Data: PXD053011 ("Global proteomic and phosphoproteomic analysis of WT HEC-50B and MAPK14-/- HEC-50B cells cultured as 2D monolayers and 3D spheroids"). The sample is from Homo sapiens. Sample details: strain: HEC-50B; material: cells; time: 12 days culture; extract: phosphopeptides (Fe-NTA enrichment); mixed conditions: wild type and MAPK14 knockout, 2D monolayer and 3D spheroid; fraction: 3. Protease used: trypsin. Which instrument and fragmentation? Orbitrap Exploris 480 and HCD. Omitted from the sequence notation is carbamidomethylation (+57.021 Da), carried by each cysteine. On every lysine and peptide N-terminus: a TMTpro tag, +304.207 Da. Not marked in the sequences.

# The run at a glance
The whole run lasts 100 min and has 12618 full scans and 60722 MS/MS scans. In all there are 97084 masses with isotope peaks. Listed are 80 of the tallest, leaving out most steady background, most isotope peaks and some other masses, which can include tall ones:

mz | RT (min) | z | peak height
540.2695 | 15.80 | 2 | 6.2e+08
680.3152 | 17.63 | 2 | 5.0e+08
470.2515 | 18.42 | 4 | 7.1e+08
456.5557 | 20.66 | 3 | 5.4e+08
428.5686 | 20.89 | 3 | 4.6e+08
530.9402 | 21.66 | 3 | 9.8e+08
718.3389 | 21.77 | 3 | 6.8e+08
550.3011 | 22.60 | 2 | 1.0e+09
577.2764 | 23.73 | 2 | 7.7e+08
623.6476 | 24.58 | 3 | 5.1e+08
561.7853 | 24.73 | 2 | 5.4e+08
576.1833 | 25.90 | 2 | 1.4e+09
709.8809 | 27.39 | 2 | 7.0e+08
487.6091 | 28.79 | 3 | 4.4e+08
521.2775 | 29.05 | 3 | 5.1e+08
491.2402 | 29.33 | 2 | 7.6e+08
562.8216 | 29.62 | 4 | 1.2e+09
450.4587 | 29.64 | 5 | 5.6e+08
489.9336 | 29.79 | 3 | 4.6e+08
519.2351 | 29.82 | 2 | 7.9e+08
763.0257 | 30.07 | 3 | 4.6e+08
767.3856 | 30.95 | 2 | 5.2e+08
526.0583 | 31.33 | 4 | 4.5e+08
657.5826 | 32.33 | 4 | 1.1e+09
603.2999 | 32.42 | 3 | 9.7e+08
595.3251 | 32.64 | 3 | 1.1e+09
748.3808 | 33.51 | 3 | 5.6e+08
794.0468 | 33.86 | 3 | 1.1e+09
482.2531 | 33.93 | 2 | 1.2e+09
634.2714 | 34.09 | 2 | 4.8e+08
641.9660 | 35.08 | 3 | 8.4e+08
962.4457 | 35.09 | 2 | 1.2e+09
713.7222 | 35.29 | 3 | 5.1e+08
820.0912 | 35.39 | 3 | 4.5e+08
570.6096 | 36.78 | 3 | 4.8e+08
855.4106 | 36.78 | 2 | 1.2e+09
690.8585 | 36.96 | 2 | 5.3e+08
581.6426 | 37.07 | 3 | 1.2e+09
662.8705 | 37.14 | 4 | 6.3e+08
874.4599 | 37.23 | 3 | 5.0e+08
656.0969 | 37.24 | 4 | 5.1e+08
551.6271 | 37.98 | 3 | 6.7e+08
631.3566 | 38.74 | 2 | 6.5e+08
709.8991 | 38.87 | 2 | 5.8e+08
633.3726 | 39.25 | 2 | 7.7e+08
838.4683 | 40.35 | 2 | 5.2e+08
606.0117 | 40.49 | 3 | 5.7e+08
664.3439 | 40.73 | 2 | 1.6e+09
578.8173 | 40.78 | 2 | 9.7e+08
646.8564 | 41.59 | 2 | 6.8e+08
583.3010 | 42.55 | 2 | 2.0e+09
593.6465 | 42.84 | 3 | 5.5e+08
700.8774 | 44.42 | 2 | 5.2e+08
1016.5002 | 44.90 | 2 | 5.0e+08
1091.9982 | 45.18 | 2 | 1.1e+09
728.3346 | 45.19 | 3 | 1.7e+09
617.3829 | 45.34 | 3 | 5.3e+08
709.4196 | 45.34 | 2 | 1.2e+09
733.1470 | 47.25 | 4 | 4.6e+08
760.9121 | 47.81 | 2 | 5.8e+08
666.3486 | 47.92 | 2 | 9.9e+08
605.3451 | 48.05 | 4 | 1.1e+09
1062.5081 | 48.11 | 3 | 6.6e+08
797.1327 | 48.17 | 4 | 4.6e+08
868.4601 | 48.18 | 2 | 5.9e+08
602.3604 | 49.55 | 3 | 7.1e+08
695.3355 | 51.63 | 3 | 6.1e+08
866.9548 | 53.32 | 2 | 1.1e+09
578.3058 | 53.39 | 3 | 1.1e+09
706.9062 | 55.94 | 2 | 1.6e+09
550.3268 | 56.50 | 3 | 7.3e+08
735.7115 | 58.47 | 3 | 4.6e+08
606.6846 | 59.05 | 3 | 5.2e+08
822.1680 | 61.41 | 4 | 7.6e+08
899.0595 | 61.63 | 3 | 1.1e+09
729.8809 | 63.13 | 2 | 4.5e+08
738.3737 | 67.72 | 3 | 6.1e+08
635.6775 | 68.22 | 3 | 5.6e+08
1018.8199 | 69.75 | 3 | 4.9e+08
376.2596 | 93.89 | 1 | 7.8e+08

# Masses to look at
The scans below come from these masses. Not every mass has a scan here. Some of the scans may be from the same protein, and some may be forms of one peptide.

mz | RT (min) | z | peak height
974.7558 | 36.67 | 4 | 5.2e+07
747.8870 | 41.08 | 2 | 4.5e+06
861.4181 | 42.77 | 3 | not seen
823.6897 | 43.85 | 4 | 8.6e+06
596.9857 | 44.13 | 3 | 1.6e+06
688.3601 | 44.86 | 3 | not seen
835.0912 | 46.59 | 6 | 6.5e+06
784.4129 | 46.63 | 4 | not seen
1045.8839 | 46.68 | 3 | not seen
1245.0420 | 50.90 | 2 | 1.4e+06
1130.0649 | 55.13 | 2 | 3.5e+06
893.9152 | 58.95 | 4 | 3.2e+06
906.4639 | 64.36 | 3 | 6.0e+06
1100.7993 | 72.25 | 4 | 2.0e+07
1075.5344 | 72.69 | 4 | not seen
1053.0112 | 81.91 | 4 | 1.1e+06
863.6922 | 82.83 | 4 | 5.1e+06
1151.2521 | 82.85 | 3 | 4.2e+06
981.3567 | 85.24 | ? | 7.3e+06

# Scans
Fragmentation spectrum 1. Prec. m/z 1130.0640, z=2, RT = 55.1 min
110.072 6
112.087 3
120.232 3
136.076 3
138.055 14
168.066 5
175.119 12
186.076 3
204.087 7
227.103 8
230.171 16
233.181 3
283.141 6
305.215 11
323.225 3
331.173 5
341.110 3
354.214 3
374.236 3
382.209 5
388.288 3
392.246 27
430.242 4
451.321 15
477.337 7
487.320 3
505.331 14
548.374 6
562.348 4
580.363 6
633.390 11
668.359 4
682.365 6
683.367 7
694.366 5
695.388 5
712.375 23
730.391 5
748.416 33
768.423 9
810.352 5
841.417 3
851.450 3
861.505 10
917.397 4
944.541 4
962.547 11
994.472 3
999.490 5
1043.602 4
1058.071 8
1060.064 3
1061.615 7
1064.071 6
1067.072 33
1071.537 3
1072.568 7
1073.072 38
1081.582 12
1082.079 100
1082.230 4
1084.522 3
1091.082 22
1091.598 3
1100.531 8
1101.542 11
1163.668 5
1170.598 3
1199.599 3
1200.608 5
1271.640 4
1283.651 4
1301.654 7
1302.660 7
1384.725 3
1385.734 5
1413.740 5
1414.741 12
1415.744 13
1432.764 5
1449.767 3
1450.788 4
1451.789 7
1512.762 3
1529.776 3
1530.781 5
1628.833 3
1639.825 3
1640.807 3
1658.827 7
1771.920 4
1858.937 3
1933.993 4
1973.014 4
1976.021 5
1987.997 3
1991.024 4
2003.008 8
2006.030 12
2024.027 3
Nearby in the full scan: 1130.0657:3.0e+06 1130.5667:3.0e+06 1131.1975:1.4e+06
Interpretation: SIQDLTVTGTEPGQVSS(ph)R, strong; alternatively SIQDLTVTGTEPGQVS(ph)SR, very weak
Marked peaks for the first candidate:
* 112.087 = imm(R-NH3)
* 175.119 = y1
* 283.141 = internal PGQ
* 305.215 = whole tag
* 331.173 = y3-H3PO4
* 382.209 = internal PGQV
* 392.246 = b1
* 430.242 = y4-H3PO4
* 477.337 = a2
* 487.320 = b2-H2O
* 505.331 = b2
* 633.390 = b3
* 712.375 = y7-H3PO4
* 748.416 = b4
* 810.352 = y7
* 841.417 = y8-H3PO4
* 861.505 = b5
* 944.541 = b6-H2O
* 962.547 = b6
* 999.490 = y10-H3PO4
* 1043.602 = b7-H2O
* 1061.615 = b7
* 1100.531 = y11-H3PO4
* 1101.542 = y11-H3PO4 M+1
* 1199.599 = y12-H3PO4
* 1413.740 = y14-H3PO4
* 1449.767 = b11

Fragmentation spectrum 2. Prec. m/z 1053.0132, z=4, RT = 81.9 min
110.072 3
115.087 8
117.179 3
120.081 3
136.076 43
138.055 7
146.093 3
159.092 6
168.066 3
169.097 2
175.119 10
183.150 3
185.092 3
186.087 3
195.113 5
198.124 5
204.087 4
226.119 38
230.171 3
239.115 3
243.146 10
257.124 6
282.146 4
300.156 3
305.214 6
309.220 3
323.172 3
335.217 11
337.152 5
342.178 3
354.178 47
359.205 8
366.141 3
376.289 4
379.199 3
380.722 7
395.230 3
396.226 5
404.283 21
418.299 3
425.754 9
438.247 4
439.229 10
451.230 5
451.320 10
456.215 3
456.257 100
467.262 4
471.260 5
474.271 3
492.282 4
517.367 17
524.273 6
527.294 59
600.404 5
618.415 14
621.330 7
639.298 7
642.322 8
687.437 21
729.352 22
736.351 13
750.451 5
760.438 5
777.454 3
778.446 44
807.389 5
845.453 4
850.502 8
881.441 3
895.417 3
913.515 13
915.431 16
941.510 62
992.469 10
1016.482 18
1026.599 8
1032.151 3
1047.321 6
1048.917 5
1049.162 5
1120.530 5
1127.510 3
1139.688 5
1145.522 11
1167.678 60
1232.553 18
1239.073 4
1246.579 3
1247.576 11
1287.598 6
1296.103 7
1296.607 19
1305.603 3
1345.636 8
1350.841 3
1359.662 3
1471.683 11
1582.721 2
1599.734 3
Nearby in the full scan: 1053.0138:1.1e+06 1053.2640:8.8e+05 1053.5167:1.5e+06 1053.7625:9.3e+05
Interpretation: VLTCYLLPQQPPPSLEDAGQQGS(ph)LSETWSDAPPSR, strong
Marked peaks:
* 136.076 = imm(Y)
* 159.092 = imm(W)
* 169.097 = internal AP
* 175.119 = y1
* 185.092 = internal PS
* 186.087 = internal GQ
* 195.113 = internal PP
* 198.124 = internal PQ-CO
* 226.119 = internal PQ
* 257.124 = internal QQ
* 282.146 = internal PPS
* 305.214 = whole tag
* 323.172 = internal QPP
* 342.178 = y3-NH3
* 354.178 = internal PQQ
* 359.205 = y3
* 376.289 = a1
* 379.199 = internal PPPS
* 395.230 = internal PPSL
* 404.283 = b1
* 438.247 = y4-H2O
* 439.229 = y4-NH3
* 451.230 = internal PQQP
* 456.257 = y4
* 467.262 = internal LPQQ
* 492.282 = internal PPPSL
* 517.367 = b2
* 524.273 = internal PPSLE
* 527.294 = y5
* 600.404 = b3-H2O
* 618.415 = b3
* 639.298 = internal PPSLED
* 642.322 = y6
* 729.352 = y7
* 736.351 = y14-H3PO4 2+
* 750.451 = a4
* 760.438 = b4-H2O
* 778.446 = b4
* 913.515 = a5
* 915.431 = y8
* 941.510 = b5
* 1016.482 = y9
* 1127.510 = y10-H2O
* 1139.688 = a7
* 1145.522 = y10
* 1167.678 = b7
* 1232.553 = y11
* 1247.576 = y24-H3PO4 2+
* 1296.103 = y25-H3PO4 2+
* 1296.607 = y25-H3PO4 2+ M+1
* 1345.636 = y12
* 1471.683 = y14-H3PO4
* 1599.734 = y15-H3PO4

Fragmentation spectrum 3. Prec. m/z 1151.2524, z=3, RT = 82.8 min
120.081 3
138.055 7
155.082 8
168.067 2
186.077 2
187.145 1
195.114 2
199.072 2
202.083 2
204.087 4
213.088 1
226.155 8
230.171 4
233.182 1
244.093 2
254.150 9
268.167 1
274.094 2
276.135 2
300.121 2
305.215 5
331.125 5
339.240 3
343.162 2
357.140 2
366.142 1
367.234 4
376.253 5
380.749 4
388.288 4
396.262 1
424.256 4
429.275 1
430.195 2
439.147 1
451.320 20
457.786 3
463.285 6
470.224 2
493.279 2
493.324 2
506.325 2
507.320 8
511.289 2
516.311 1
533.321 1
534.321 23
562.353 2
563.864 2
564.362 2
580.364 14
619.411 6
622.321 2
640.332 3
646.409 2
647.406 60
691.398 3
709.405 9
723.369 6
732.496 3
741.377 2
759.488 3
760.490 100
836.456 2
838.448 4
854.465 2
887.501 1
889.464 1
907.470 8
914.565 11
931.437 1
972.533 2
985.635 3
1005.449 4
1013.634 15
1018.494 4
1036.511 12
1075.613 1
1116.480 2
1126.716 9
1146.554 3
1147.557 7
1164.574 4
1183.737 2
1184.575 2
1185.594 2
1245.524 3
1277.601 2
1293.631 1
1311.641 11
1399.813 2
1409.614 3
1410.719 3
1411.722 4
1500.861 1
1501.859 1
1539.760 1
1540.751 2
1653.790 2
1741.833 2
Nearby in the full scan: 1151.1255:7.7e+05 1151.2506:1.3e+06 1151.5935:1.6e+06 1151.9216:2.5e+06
Interpretation: ASAILPGVLGSETLSNEVFQES(ph)EEEK, very strong
Marked peaks:
* 120.081 = imm(F)
* 155.082 = internal PG
* 202.083 = internal SN
* 244.093 = internal NE
* 254.150 = internal PGV
* 268.167 = internal LPG
* 276.135 = internal FQ
* 305.215 = whole tag
* 331.125 = internal SNE
* 343.162 = internal NEV
* 367.234 = internal LPGV
* 376.253 = b1
* 424.256 = internal PGVLG
* 430.195 = internal SNEV
* 451.320 = y1
* 463.285 = b2
* 506.325 = a3
* 511.289 = internal PGVLGS
* 516.311 = b3-H2O
* 534.321 = b3
* 562.353 = y2-H2O
* 580.364 = y2
* 619.411 = a4
* 647.406 = b4
* 691.398 = y3-H2O
* 709.405 = y3
* 732.496 = a5
* 760.490 = b5
* 838.448 = y4
* 907.470 = y5-H3PO4
* 914.565 = b7
* 985.635 = a8
* 1005.449 = y5
* 1013.634 = b8
* 1036.511 = y6-H3PO4
* 1116.480 = y6-H2O
* 1126.716 = b9
* 1164.574 = y7-H3PO4
* 1183.737 = b10
* 1245.524 = y7-NH3
* 1311.641 = y8-H3PO4
* 1399.813 = b12
* 1409.614 = y8
* 1410.719 = y9-H3PO4
* 1411.722 = y9-H3PO4 M+1
* 1500.861 = b13
* 1501.859 = b13 M+1
* 1539.760 = y10-H3PO4
* 1540.751 = y10-H3PO4 M+1
* 1653.790 = y11-H3PO4

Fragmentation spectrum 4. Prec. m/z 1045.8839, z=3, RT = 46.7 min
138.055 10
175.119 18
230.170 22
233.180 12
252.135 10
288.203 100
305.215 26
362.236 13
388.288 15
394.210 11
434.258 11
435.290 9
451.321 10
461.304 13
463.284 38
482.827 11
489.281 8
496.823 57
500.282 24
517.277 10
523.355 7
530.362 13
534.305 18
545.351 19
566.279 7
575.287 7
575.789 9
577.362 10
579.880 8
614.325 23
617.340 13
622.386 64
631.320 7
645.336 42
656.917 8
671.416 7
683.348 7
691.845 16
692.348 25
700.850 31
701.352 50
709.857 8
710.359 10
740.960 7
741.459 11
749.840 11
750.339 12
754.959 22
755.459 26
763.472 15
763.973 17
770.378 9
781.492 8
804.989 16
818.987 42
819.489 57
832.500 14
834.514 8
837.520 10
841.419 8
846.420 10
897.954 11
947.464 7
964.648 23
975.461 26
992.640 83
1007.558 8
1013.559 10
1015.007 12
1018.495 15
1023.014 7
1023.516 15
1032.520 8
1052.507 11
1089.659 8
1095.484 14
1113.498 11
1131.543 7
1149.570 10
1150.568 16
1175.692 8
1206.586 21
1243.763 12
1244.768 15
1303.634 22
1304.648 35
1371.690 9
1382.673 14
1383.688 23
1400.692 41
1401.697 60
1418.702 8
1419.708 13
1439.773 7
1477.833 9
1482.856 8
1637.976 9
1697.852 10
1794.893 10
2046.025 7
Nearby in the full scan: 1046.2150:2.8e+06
Interpretation: GTPKPPGPPAQPPGPPNASS(ph)NPDLR as its M+1 isotope, weak; alternatively GTPKPPGPPAQPPGPPNAS(ph)SNPDLR as its M+1 isotope, weak
Marked peaks for the first candidate:
* 175.119 = y1
* 252.135 = internal PPG
* 288.203 = y2
* 305.215 = whole tag
* 362.236 = b1
* 394.210 = internal PPAQ
* 435.290 = a2
* 463.284 = b2
* 496.823 = b4 2+
* 500.282 = y4
* 517.277 = internal PPGPPA
* 545.351 = b5 2+
* 575.287 = y11-H3PO4 2+
* 575.789 = y11-H3PO4 2+ M+1
* 614.325 = y5
* 622.386 = b7 2+
* 683.348 = y6-H3PO4
* 700.850 = y14-H3PO4 2+
* 701.352 = y14-H3PO4 2+ M+1
* 749.840 = y14 2+
* 750.339 = y14 2+ M+1
* 754.959 = b10 2+
* 755.459 = b10 2+ M+1
* 770.378 = y7-H3PO4
* 781.492 = internal PKPPG
* 818.987 = b11 2+
* 819.489 = b11 2+ M+1
* 841.419 = y8-H3PO4
* 964.648 = a4
* 992.640 = b4
* 1023.014 = y21-H3PO4 2+
* 1023.516 = y21-H3PO4 2+ M+1
* 1052.507 = y10-H3PO4
* 1149.570 = y11-H3PO4
* 1150.568 = y11-H3PO4 M+1
* 1206.586 = y12-H3PO4
* 1243.763 = b7
* 1244.768 = b7 M+1
* 1303.634 = y13-H3PO4
* 1304.648 = y13-H3PO4 M+1
* 1400.692 = y14-H3PO4
* 1401.697 = y14-H3PO4 M+1

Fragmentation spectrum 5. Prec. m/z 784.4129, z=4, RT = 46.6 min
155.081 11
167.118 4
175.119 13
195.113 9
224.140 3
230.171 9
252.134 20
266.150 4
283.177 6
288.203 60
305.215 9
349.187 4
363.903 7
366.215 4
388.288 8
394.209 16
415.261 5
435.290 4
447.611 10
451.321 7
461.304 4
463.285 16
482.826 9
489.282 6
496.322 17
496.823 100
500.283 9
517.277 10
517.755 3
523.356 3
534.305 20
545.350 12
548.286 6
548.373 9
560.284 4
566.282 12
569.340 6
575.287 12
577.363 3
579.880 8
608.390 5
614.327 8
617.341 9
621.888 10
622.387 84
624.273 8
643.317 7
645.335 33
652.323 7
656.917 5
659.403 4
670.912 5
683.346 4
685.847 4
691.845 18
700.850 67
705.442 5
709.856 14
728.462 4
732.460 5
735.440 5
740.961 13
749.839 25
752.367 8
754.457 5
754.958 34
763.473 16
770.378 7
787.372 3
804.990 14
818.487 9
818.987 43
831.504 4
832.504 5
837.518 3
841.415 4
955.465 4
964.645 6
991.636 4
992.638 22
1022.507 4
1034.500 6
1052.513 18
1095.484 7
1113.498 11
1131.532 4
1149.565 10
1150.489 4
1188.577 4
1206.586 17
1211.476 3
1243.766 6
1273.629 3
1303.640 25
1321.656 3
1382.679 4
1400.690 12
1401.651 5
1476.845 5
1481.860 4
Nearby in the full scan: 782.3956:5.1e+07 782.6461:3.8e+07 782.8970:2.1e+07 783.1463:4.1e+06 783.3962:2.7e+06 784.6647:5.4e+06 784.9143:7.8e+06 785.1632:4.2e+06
Interpretation: GTPKPPGPPAQPPGPPNASS(ph)NPDLR, strong; alternatively GTPKPPGPPAQPPGPPNAS(ph)SNPDLR, very weak
Marked peaks for the first candidate:
* 155.081 = internal PG
* 167.118 = internal PP-CO
* 175.119 = y1
* 195.113 = internal PP
* 252.134 = internal PPG
* 266.150 = internal PPA
* 288.203 = y2
* 305.215 = whole tag
* 349.187 = internal PPGP
* 394.209 = internal PPAQ
* 435.290 = a2
* 463.285 = b2
* 496.823 = b4 2+
* 500.283 = y4
* 517.277 = internal PPGPPA
* 545.350 = b5 2+
* 548.286 = internal PGPPAQ
* 560.284 = internal PPGPPN
* 575.287 = y11-H3PO4 2+
* 614.327 = y5
* 622.387 = b7 2+
* 624.273 = y11 2+
* 652.323 = y13-H3PO4 2+
* 670.912 = b8 2+
* 683.346 = y6-H3PO4
* 700.850 = y14-H3PO4 2+
* 728.462 = internal TPKP
* 749.839 = y14 2+
* 754.958 = b10 2+
* 770.378 = y7-H3PO4
* 818.987 = b11 2+
* 841.415 = y8-H3PO4
* 955.465 = y9-H3PO4
* 964.645 = a4
* 992.638 = b4
* 1052.513 = y10-H3PO4
* 1149.565 = y11-H3PO4
* 1150.489 = y10
* 1206.586 = y12-H3PO4
* 1243.766 = b7
* 1303.640 = y13-H3PO4
* 1400.690 = y14-H3PO4

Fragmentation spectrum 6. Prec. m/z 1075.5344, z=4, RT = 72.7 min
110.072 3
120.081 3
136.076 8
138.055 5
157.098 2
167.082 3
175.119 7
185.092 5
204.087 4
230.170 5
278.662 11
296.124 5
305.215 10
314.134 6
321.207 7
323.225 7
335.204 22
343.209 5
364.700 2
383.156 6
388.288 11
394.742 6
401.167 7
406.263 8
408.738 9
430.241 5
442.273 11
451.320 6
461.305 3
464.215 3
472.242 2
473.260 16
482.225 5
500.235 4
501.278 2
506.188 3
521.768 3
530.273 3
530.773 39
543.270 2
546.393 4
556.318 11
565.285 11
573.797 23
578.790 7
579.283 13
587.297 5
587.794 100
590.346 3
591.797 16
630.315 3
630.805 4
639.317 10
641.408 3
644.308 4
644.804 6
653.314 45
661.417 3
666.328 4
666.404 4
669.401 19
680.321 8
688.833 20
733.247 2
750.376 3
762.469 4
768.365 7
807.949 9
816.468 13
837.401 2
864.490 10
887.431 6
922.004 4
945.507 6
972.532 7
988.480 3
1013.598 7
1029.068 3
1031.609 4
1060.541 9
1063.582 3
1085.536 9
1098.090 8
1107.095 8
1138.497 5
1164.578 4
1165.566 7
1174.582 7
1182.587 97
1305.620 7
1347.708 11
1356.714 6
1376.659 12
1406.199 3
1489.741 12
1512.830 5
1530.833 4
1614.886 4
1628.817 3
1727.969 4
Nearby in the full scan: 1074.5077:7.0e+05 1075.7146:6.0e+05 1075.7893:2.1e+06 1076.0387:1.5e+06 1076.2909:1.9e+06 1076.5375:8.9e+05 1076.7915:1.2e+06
Interpretation: HNLFEDNMALPSESVSS(ph)LTDLKPPTGSNQASPAR, moderate; alternatively HNLFEDNMALPSESVS(ph)SLTDLKPPTGSNQASPAR, very weak
Marked peaks for the first candidate:
* 110.072 = imm(H)
* 120.081 = imm(F)
* 157.098 = internal PS-CO
* 167.082 = internal PS-H2O
* 175.119 = y1
* 185.092 = internal PS
* 278.662 = b2 2+
* 296.124 = internal PSE-H2O
* 305.215 = whole tag
* 314.134 = internal PSE
* 335.204 = b3 2+
* 343.209 = y3
* 401.167 = internal PSES
* 408.738 = b4 2+
* 430.241 = y4
* 442.273 = b1
* 473.260 = b5 2+
* 500.235 = internal PSESV
* 501.278 = y5
* 506.188 = internal FEDN
* 521.768 = b6-H2O 2+
* 530.773 = b6 2+
* 543.270 = y11 2+
* 546.393 = internal LK
* 556.318 = b2
* 578.790 = b7-H2O 2+
* 579.283 = b7-NH3 2+
* 587.794 = b7 2+
* 591.797 = y12 2+
* 641.408 = a3
* 644.308 = b8-H2O 2+
* 644.804 = b8-NH3 2+
* 653.314 = b8 2+
* 661.417 = internal DLK
* 669.401 = b3
* 680.321 = b9-NH3 2+
* 688.833 = b9 2+
* 762.469 = internal TDLK
* 807.949 = y13 2+
* 816.468 = b4
* 864.490 = y14 2+
* 887.431 = y9
* 922.004 = y15 2+
* 945.507 = b5
* 972.532 = y16 2+
* 988.480 = y10
* 1029.068 = y17 2+
* 1060.541 = b6
* 1063.582 = y18-H3PO4 2+
* 1085.536 = y11
* 1107.095 = y19-H3PO4 2+
* 1164.578 = y12-H2O
* 1165.566 = y12-NH3
* 1174.582 = b7
* 1182.587 = y12
* 1305.620 = b8
* 1356.714 = y24-H3PO4 2+
* 1376.659 = b9
* 1489.741 = b10
* 1614.886 = y13
* 1628.817 = y29-H3PO4 2+
* 1727.969 = y14

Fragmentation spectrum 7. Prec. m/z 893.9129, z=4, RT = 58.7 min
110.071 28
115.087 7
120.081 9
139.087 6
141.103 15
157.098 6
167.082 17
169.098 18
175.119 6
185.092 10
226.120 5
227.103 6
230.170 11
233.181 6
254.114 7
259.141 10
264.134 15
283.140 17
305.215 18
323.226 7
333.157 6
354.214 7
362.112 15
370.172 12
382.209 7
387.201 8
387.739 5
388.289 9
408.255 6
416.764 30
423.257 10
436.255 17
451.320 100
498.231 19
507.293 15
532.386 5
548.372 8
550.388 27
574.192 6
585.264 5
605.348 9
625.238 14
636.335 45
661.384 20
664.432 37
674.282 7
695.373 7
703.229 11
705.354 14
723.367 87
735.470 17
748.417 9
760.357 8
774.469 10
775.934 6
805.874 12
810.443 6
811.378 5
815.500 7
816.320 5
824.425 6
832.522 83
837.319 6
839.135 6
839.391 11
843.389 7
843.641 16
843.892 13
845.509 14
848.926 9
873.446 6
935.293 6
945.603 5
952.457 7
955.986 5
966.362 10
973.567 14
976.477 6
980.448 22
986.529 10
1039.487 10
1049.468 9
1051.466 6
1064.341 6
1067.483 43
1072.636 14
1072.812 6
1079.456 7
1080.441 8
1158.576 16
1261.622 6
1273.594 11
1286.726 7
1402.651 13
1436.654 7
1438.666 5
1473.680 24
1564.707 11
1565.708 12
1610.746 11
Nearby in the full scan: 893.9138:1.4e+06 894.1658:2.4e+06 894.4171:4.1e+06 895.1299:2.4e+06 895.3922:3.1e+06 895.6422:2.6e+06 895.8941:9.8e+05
Interpretation: MAESPCSPSGQQPPS(ph)PPS(ph)PDELPANVK, very strong
Marked peaks:
* 141.103 = internal PA-CO
* 157.098 = internal SP-CO
* 167.082 = internal SP-H2O
* 169.098 = internal PA
* 185.092 = internal SP
* 226.120 = internal QP
* 283.140 = internal PAN
* 305.215 = whole tag
* 362.112 = internal PPS(ph)
* 370.172 = internal PSGQ
* 382.209 = internal PANV
* 416.764 = y5 2+
* 436.255 = b1
* 451.320 = y1
* 498.231 = internal PSGQQ
* 507.293 = b2
* 550.388 = y2
* 574.192 = internal PPS(ph)PD
* 636.335 = b3
* 664.432 = y3
* 695.373 = a4
* 705.354 = b4-H2O
* 723.367 = b4
* 735.470 = y4
* 815.500 = y5-NH3
* 824.425 = y12 2+
* 832.522 = y5
* 945.603 = y6
* 952.457 = a6
* 955.986 = y15-H3PO4 2+
* 980.448 = b6
* 1039.487 = a7
* 1049.468 = b7-H2O
* 1067.483 = b7
* 1286.726 = y9
* 1436.654 = b11
* 1564.707 = b12
* 1565.708 = b12 M+1

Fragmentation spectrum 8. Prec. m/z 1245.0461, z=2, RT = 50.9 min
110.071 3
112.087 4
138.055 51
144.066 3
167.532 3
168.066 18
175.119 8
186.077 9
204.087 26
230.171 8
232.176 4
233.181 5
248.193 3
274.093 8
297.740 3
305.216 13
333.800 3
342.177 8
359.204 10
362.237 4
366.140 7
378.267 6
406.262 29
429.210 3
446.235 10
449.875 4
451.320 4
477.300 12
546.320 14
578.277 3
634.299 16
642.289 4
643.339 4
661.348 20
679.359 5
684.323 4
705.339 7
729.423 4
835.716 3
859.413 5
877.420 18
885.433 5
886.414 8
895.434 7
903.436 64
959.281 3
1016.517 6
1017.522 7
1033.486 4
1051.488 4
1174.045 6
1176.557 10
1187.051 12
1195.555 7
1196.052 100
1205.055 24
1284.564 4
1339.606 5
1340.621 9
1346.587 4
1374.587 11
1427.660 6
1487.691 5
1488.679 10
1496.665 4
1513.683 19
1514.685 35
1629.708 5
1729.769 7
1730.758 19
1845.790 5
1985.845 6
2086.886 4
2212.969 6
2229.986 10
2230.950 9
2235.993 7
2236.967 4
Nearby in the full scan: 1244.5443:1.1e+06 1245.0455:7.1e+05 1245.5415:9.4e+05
Interpretation: TAS(ph)DTDSSYCIPTAGMSPSR as its M+1 isotope, moderate; alternatively TASDT(ph)DSSYCIPTAGMSPSR as its M+1 isotope, very weak
Marked peaks for the first candidate:
* 112.087 = imm(R-NH3)
* 175.119 = y1
* 305.216 = whole tag
* 342.177 = y3-NH3
* 359.204 = y3
* 378.267 = a1
* 406.262 = b1
* 429.210 = y4-NH3
* 446.235 = y4
* 477.300 = b2
* 546.320 = b3-H3PO4
* 634.299 = y6
* 661.348 = b4-H3PO4
* 705.339 = y7
* 877.420 = b6-H3PO4
* 885.433 = y9-H2O
* 886.414 = y9-NH3
* 903.436 = y9
* 1016.517 = y10
* 1017.522 = y10 M+1
* 1051.488 = b8-H3PO4
* 1176.557 = y11
* 1195.555 = p-H3PO4 2+
* 1196.052 = p-H3PO4 2+ M+1
* 1339.606 = y12
* 1340.621 = y12 M+1
* 1374.587 = b10-H3PO4
* 1496.665 = y14-NH3
* 1513.683 = y14
* 1514.685 = y14 M+1
* 1729.769 = y16
* 1730.758 = y16 M+1

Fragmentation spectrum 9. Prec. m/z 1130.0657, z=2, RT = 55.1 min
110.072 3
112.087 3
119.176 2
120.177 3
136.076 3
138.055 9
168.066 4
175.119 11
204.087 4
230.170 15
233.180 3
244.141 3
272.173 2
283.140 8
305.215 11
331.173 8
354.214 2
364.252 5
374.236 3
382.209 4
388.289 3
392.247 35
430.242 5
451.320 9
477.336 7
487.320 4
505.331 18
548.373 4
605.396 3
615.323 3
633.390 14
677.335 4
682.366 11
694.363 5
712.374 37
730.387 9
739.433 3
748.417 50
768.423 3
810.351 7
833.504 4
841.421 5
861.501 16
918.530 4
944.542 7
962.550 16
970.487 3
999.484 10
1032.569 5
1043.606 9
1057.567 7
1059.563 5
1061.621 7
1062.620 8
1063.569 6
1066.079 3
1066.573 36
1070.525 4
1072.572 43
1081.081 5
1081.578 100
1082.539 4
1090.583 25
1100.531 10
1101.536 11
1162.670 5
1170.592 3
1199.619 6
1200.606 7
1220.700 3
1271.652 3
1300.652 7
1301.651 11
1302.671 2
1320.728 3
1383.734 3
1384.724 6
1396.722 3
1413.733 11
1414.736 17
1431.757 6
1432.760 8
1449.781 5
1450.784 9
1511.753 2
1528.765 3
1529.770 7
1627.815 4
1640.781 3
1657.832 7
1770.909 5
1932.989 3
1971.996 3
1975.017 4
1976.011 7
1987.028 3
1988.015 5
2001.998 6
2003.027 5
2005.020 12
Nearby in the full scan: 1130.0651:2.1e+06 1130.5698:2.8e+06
The same precursor as scan 1 and at about the same time. Recurring here: that scan's b3, b4, b5, b6, b7, b11, y1 and y7.
Interpretation: SIQDLTVTGTEPGQVSS(ph)R, very strong
Marked peaks:
* 112.087 = imm(R-NH3)
* 175.119 = y1
* 244.141 = y2-H3PO4
* 283.140 = internal PGQ
* 305.215 = whole tag
* 331.173 = y3-H3PO4
* 364.252 = a1
* 382.209 = internal PGQV
* 392.247 = b1
* 430.242 = y4-H3PO4
* 477.336 = a2
* 487.320 = b2-H2O
* 505.331 = b2
* 605.396 = a3
* 615.323 = y6-H3PO4
* 633.390 = b3
* 712.374 = y7-H3PO4
* 748.417 = b4
* 810.351 = y7
* 833.504 = a5
* 841.421 = y8-H3PO4
* 861.501 = b5
* 944.542 = b6-H2O
* 962.550 = b6
* 999.484 = y10-H3PO4
* 1043.606 = b7-H2O
* 1061.621 = b7
* 1062.620 = b7 M+1
* 1081.081 = p-H3PO4 2+
* 1100.531 = y11-H3PO4
* 1101.536 = y11-H3PO4 M+1
* 1162.670 = b8
* 1300.652 = y13-H3PO4
* 1320.728 = b10
* 1413.733 = y14-H3PO4
* 1414.736 = y14-H3PO4 M+1
* 1431.757 = b11-H2O
* 1432.760 = b11-NH3
* 1449.781 = b11
* 1528.765 = y15-H3PO4
* 1987.028 = b17-H3PO4
* 1988.015 = b17-H3PO4 M+1

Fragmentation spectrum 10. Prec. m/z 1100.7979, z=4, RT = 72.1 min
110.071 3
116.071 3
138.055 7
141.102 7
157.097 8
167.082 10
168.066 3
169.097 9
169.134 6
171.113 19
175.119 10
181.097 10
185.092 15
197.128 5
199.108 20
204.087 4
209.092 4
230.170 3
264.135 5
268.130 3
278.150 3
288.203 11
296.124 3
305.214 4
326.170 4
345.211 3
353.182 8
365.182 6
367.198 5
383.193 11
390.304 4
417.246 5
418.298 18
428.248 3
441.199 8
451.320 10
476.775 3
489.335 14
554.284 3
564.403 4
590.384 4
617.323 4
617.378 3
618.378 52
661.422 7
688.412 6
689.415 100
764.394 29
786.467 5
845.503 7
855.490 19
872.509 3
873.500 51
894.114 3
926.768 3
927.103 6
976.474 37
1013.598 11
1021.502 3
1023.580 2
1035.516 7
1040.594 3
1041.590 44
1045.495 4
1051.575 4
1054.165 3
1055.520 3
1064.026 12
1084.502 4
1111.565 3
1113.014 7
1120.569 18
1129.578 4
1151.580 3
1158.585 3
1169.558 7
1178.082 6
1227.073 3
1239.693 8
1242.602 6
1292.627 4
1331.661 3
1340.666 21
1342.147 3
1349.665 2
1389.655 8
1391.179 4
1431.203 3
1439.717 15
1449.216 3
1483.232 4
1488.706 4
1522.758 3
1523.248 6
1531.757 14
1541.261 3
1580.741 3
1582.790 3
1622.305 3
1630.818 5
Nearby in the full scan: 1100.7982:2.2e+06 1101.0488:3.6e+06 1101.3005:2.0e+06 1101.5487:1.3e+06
Interpretation: LAEAPSPAPTPSPTPVEDLGPQTSTSPGRLS(ph)PDFAEELR as its M+1 isotope, strong; alternatively LAEAPSPAPTPSPTPVEDLGPQTSTS(ph)PGRLSPDFAEELR as its M+1 isotope, very weak
Marked peaks for the first candidate:
* 141.102 = internal AP-CO
* 157.097 = internal PS-CO
* 167.082 = internal PS-H2O
* 169.097 = internal AP
* 169.134 = internal PV-CO
* 171.113 = internal LG
* 175.119 = y1
* 181.097 = internal PT-H2O
* 185.092 = internal PS
* 197.128 = internal PV
* 199.108 = internal PT
* 288.203 = y2
* 305.214 = whole tag
* 326.170 = internal PVE
* 353.182 = internal APSP
* 367.198 = internal PAPT
* 383.193 = internal PTPS
* 390.304 = a1
* 417.246 = y3
* 418.298 = b1
* 441.199 = internal PVED
* 489.335 = b2
* 554.284 = internal PVEDL
* 590.384 = a3
* 617.323 = y5
* 618.378 = b3
* 661.422 = a4
* 689.415 = b4
* 764.394 = y6
* 786.467 = b5
* 845.503 = a6
* 855.490 = b6-H2O
* 873.500 = b6
* 926.768 = y25 3+
* 927.103 = y25 3+ M+1
* 976.474 = y8
* 1013.598 = a8
* 1023.580 = b8-H2O
* 1035.516 = y19-H3PO4 2+
* 1041.590 = b8
* 1045.495 = y9-H3PO4
* 1054.165 = y29 3+
* 1064.026 = y20-H3PO4 2+
* 1084.502 = y19 2+
* 1113.014 = y20 2+
* 1120.569 = y21-H3PO4 2+
* 1158.585 = y10-H3PO4
* 1169.558 = y21 2+
* 1178.082 = y22-H3PO4 2+
* 1227.073 = y22 2+
* 1239.693 = b10
* 1242.602 = y23-H3PO4 2+
* 1340.666 = y25-H3PO4 2+
* 1389.655 = y25 2+
* 1391.179 = y26-H3PO4 2+
* 1439.717 = y27-H3PO4 2+
* 1483.232 = y28-H3PO4 2+
* 1488.706 = y27 2+
* 1531.757 = y29-H3PO4 2+
* 1580.741 = y29 2+
* 1630.818 = y31-H3PO4 2+

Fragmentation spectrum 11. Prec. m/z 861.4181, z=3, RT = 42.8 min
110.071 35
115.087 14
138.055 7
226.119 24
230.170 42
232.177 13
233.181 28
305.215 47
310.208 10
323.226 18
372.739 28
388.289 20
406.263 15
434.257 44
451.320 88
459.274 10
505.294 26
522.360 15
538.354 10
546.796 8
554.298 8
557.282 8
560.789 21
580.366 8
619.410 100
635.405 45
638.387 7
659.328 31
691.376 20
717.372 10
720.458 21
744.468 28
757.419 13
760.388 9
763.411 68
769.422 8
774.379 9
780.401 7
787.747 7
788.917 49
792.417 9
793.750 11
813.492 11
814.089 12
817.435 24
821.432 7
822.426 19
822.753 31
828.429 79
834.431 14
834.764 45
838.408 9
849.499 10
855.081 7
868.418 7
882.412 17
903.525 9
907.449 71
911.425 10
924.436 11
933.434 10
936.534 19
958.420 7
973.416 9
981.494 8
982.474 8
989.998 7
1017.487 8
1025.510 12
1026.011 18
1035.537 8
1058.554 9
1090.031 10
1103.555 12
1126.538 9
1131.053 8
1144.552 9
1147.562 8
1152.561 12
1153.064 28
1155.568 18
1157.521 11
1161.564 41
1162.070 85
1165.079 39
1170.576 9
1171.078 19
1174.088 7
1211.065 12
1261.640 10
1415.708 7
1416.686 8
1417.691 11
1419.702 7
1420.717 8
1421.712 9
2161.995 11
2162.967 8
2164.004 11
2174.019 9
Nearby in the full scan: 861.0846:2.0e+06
Interpretation: EAWTDGRQS(ph)TESETPAK as its M+1 isotope, strong
Marked peaks:
* 305.215 = whole tag
* 310.208 = y3 2+
* 406.263 = a1
* 434.257 = b1
* 451.320 = y1
* 505.294 = b2
* 522.360 = y2
* 560.789 = b7 2+
* 619.410 = y3
* 659.328 = b9-H3PO4 2+
* 691.376 = b3
* 720.458 = y4
* 774.379 = b11-H3PO4 2+
* 788.917 = y12-H3PO4 2+
* 792.417 = b4
* 828.429 = p-H3PO4 3+
* 849.499 = y5
* 855.081 = p-H2O 3+
* 882.412 = b13-H3PO4 2+
* 907.449 = b5
* 936.534 = y6
* 973.416 = b14-NH3 2+
* 989.998 = y15-H3PO4 2+
* 1025.510 = y16-H3PO4 2+
* 1026.011 = y16-H3PO4 2+ M+1

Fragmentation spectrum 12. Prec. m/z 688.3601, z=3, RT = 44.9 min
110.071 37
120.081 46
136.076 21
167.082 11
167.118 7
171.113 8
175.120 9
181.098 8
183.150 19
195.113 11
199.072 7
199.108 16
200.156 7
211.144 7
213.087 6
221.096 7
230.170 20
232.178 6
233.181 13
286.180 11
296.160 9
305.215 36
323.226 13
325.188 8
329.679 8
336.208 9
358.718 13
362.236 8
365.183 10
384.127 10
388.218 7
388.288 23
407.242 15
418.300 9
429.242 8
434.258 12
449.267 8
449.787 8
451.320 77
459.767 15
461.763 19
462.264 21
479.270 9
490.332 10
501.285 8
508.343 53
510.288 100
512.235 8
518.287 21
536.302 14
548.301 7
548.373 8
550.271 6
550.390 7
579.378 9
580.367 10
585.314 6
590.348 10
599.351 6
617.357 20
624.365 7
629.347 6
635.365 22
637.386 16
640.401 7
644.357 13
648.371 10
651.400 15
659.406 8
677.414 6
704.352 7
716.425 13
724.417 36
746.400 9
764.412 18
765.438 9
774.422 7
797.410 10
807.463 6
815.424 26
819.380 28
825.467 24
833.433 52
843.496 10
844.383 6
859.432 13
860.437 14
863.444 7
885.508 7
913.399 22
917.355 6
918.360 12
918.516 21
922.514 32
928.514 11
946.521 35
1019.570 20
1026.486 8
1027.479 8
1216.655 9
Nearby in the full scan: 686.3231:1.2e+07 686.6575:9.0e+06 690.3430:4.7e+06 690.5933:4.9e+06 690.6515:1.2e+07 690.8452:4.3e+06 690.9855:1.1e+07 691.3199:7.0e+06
Interpretation: GSSVES(ph)LPPTSEGK, strong
Marked peaks:
* 167.118 = internal PP-CO
* 171.113 = internal PT-CO
* 181.098 = internal PT-H2O
* 183.150 = internal LP-CO
* 195.113 = internal PP
* 199.108 = internal PT
* 211.144 = internal LP
* 296.160 = internal PPT
* 305.215 = whole tag
* 362.236 = b1
* 449.267 = b2
* 451.320 = y1
* 461.763 = y6 2+
* 462.264 = y6 2+ M+1
* 490.332 = y2-H2O
* 501.285 = y7-H2O 2+
* 508.343 = y2
* 510.288 = y7 2+
* 512.235 = internal PPTSE
* 518.287 = b3-H2O
* 536.302 = b3
* 617.357 = b4-H2O
* 635.365 = b4
* 637.386 = y3
* 724.417 = y4
* 746.400 = b5-H2O
* 764.412 = b5
* 825.467 = y5
* 833.433 = b6-H3PO4
* 913.399 = b6-H2O
* 922.514 = y6
* 946.521 = b7-H3PO4
* 1019.570 = y7
* 1026.486 = b7-H2O

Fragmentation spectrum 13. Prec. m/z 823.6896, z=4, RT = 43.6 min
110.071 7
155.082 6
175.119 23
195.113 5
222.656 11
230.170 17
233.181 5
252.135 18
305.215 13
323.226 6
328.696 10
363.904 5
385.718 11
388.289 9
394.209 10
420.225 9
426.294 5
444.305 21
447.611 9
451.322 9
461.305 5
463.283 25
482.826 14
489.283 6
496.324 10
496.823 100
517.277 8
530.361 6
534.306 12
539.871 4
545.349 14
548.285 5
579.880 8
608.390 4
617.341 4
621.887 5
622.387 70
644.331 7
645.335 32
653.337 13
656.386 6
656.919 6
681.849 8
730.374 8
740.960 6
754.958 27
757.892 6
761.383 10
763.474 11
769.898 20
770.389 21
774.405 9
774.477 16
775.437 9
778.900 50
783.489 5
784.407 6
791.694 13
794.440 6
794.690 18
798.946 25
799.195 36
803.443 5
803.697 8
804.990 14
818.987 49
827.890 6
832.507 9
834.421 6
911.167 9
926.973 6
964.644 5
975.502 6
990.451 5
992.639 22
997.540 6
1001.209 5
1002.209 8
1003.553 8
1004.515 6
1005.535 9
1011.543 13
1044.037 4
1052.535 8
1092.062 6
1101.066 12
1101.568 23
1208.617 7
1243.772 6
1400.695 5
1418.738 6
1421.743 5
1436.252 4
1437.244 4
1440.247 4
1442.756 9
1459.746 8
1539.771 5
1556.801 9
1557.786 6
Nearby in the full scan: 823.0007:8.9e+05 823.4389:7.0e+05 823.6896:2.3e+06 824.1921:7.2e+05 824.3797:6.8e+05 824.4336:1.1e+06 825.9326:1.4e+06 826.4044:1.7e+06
Interpretation: GTPKPPGPPAQPPGPPNASS(ph)NPDLRR as its M+1 isotope, moderate; alternatively GTPKPPGPPAQPPGPPNAS(ph)SNPDLRR as its M+1 isotope, very weak
Marked peaks for the first candidate:
* 155.082 = internal PG
* 175.119 = y1
* 195.113 = internal PP
* 222.656 = y3 2+
* 252.135 = internal PPG
* 305.215 = whole tag
* 328.696 = y5 2+
* 385.718 = y6 2+
* 394.209 = internal PPAQ
* 420.225 = y7-H3PO4 2+
* 426.294 = y3-H2O
* 444.305 = y3
* 463.283 = b2
* 496.823 = b4 2+
* 517.277 = internal PPGPPA
* 530.361 = internal PK
* 545.349 = b5 2+
* 548.285 = internal PGPPAQ
* 622.387 = b7 2+
* 653.337 = y12-H3PO4 2+
* 656.386 = y5
* 681.849 = y13-H3PO4 2+
* 730.374 = y14-H3PO4 2+
* 754.958 = b10 2+
* 778.900 = y15-H3PO4 2+
* 798.946 = p-H3PO4 4+
* 799.195 = p-H3PO4 4+ M+1
* 818.987 = b11 2+
* 827.890 = y15 2+
* 926.973 = y18-H3PO4 2+
* 964.644 = a4
* 975.502 = y19-H3PO4 2+
* 992.639 = b4
* 1052.535 = y21-H3PO4 2+
* 1101.066 = y22-H3PO4 2+
* 1101.568 = y22-H3PO4 2+ M+1
* 1208.617 = y11-H3PO4
* 1243.772 = b7
* 1459.746 = y14-H3PO4
* 1556.801 = y15-H3PO4

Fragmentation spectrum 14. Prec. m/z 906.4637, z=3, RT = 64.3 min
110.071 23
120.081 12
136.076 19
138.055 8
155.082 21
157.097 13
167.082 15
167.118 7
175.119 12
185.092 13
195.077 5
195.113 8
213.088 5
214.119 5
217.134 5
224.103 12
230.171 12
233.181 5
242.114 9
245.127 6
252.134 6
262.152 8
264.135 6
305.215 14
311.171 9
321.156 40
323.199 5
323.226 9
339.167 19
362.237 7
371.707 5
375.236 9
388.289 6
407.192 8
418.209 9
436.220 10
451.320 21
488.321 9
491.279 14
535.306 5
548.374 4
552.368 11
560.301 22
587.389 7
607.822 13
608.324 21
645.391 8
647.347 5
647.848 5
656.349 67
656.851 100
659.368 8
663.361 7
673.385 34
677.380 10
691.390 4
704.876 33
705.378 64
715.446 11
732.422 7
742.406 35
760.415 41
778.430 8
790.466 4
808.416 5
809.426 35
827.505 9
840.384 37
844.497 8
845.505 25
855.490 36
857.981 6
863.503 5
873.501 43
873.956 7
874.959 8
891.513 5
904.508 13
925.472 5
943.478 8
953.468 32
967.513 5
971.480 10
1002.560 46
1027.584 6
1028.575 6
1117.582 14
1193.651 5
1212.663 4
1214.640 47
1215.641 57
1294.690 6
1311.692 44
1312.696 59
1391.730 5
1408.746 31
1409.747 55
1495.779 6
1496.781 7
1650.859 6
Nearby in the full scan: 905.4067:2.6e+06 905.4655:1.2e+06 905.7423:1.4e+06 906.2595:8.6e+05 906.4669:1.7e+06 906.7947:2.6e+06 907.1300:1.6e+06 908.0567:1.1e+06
Interpretation: GES(ph)LSLPGPSPPPDGTEQVIISR, very strong
Marked peaks:
* 175.119 = y1
* 224.103 = internal GPS-H2O
* 242.114 = internal GPS
* 245.127 = y2-NH3
* 252.134 = internal PGP
* 262.152 = y2
* 305.215 = whole tag
* 339.167 = internal PGPS
* 362.237 = b1
* 375.236 = y3
* 407.192 = internal PPPD
* 436.220 = internal PGPSP
* 488.321 = y4
* 491.279 = b2
* 560.301 = b3-H3PO4
* 587.389 = y5
* 607.822 = y11 2+
* 647.347 = y12-H2O 2+
* 647.848 = y12-H2O 2+ M+1
* 656.349 = y12 2+
* 656.851 = y12 2+ M+1
* 673.385 = b4-H3PO4
* 704.876 = y13 2+
* 715.446 = y6
* 760.415 = b5-H3PO4
* 840.384 = b5-H2O
* 844.497 = y7
* 873.501 = b6-H3PO4
* 873.956 = y17 2+
* 943.478 = a6
* 953.468 = b6-H2O
* 971.480 = b6
* 1002.560 = y9
* 1027.584 = b8-H3PO4
* 1117.582 = y10
* 1214.640 = y11
* 1215.641 = y11 M+1
* 1311.692 = y12
* 1312.696 = y12 M+1
* 1391.730 = y13-NH3
* 1408.746 = y13
* 1495.779 = y14
* 1496.781 = y14 M+1

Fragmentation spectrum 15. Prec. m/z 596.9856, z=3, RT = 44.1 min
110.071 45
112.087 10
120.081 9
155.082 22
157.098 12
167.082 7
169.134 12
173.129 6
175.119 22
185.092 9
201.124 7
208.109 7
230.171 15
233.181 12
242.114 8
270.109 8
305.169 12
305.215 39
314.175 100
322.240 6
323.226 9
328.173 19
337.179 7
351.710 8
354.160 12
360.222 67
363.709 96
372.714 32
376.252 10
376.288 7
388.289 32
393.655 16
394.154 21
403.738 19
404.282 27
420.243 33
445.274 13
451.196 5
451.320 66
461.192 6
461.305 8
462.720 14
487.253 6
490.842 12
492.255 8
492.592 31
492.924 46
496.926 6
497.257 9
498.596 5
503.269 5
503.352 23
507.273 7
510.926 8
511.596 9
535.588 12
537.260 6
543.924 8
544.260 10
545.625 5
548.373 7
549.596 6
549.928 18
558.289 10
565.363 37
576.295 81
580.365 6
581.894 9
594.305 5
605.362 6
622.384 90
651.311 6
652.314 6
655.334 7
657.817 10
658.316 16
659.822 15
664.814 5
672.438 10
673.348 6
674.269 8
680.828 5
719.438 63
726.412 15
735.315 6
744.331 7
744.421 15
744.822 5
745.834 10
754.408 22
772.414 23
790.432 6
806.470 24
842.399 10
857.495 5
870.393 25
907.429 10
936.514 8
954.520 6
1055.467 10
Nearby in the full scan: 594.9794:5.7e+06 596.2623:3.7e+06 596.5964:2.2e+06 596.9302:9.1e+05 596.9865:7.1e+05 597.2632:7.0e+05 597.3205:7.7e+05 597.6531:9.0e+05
Interpretation: DSS(ph)PVLSPGNK, very strong
Marked peaks:
* 242.114 = internal SPG
* 305.215 = whole tag
* 351.710 = y4-NH3 2+
* 360.222 = y4 2+
* 403.738 = y5 2+
* 420.243 = b1
* 451.320 = y1
* 507.273 = b2
* 565.363 = y2
* 576.295 = b3-H3PO4
* 605.362 = y3-NH3
* 622.384 = y3
* 673.348 = b4-H3PO4
* 674.269 = b3
* 719.438 = y4
* 772.414 = b5-H3PO4
* 806.470 = y5
* 842.399 = a5
* 870.393 = b5

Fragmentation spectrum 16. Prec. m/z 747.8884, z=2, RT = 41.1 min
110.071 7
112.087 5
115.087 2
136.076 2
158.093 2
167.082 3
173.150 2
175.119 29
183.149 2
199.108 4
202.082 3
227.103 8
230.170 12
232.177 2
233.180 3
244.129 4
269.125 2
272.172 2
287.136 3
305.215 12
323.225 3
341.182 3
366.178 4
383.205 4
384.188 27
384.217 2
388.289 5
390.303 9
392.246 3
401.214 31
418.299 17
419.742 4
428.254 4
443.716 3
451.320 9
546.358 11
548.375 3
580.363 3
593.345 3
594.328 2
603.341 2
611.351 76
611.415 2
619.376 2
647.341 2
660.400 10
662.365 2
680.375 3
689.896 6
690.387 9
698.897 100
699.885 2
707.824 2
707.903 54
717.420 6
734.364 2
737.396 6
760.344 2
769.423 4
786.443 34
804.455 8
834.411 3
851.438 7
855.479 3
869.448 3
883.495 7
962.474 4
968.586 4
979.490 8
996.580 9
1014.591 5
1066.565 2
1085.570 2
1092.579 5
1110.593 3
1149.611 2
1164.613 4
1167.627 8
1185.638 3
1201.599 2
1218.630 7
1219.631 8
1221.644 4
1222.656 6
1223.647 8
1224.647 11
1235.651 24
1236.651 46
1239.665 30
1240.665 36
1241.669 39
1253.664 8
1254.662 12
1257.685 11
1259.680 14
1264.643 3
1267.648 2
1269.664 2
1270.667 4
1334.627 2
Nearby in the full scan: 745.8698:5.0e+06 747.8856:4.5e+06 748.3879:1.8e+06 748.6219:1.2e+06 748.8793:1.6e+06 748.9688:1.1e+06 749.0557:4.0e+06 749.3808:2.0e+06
Interpretation: LQNGS(ph)PLPER, very strong
Marked peaks:
* 112.087 = imm(R-NH3)
* 158.093 = y1-NH3
* 175.119 = y1
* 199.108 = internal PE-CO
* 227.103 = internal PE
* 287.136 = y2-NH3
* 305.215 = whole tag
* 383.205 = y3-H2O
* 384.188 = y3-NH3
* 390.303 = a1
* 401.214 = y3
* 418.299 = b1
* 546.358 = b2
* 593.345 = y5-H2O
* 594.328 = y5-NH3
* 611.351 = y5
* 660.400 = b3
* 680.375 = y6-H3PO4
* 698.897 = p-H3PO4 2+
* 717.420 = b4
* 737.396 = y7-H3PO4
* 760.344 = y6-H2O
* 786.443 = b5-H3PO4
* 851.438 = y8-H3PO4
* 883.495 = b6-H3PO4
* 979.490 = y9-H3PO4
* 996.580 = b7-H3PO4

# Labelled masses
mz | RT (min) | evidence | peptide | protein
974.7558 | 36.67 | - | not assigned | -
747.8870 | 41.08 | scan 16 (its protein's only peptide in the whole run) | LQNGS(ph)PLPER | TET2 (rests on one peptide)
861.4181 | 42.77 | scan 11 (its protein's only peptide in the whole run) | EAWTDGRQS(ph)TESETPAK as its M+1 isotope | GAB1 (rests on one peptide)
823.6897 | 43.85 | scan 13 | GTPKPPGPPAQPPGPPNASS(ph)NPDLRR as its M+1 isotope (site uncertain) | MINK1
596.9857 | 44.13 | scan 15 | DSS(ph)PVLSPGNK | MINK1
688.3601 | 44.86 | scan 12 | GSSVES(ph)LPPTSEGK | MAP3K7
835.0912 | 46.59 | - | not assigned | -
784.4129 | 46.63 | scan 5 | GTPKPPGPPAQPPGPPNASS(ph)NPDLR (site uncertain) | MINK1
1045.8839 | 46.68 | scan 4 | GTPKPPGPPAQPPGPPNASS(ph)NPDLR as its M+1 isotope (site uncertain) | MINK1
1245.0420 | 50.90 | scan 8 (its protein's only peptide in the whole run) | TAS(ph)DTDSSYCIPTAGMSPSR as its M+1 isotope (site uncertain) | GAB1 (rests on one peptide)
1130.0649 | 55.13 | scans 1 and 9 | SIQDLTVTGTEPGQVSS(ph)R | MAP3K7
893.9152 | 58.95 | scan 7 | MAESPCSPSGQQPPS(ph)PPS(ph)PDELPANVK | SCRIB
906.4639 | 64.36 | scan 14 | GES(ph)LSLPGPSPPPDGTEQVIISR | NIBAN1
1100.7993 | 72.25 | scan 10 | LAEAPSPAPTPSPTPVEDLGPQTSTSPGRLS(ph)PDFAEELR as its M+1 isotope (site uncertain) | a variant or close relative of SCRIB
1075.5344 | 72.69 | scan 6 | HNLFEDNMALPSESVSS(ph)LTDLKPPTGSNQASPAR (site uncertain) | NIBAN1
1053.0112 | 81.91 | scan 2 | VLTCYLLPQQPPPSLEDAGQQGS(ph)LSETWSDAPPSR | SCRIB
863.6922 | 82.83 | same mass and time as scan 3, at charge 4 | ASAILPGVLGSETLSNEVFQES(ph)EEEK | NIBAN1
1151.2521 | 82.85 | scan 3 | ASAILPGVLGSETLSNEVFQES(ph)EEEK | NIBAN1
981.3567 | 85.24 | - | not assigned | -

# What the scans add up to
- Scans 1, 9 and 12: 2 peptides of Mitogen-activated protein kinase kinase kinase 7 (MAP3K7, O43318). These scans cover residues 373-386 and 439-456 of its 606 residues.
- Scans 2, 7 and 10: 3 peptides of Protein scribble homolog (SCRIB, Q14160) or of its close relatives.
- Scans 3, 6 and 14: 3 peptides of Protein Niban 1 (NIBAN1, Q9BZQ8). These scans cover residues 566-599, 601-626 and 637-659 of its 928 residues.
- Scans 4, 5, 13 and 15: 3 peptides of Misshapen-like kinase 1 (MINK1, Q8N4C8). These scans cover residues 714-739 and 776-786 of its 1332 residues.
- Scans 8 and 11: 2 peptides of GRB2-associated-binding protein 1 (GAB1, Q13480). These scans cover residues 365-384 and 675-691 of its 694 residues.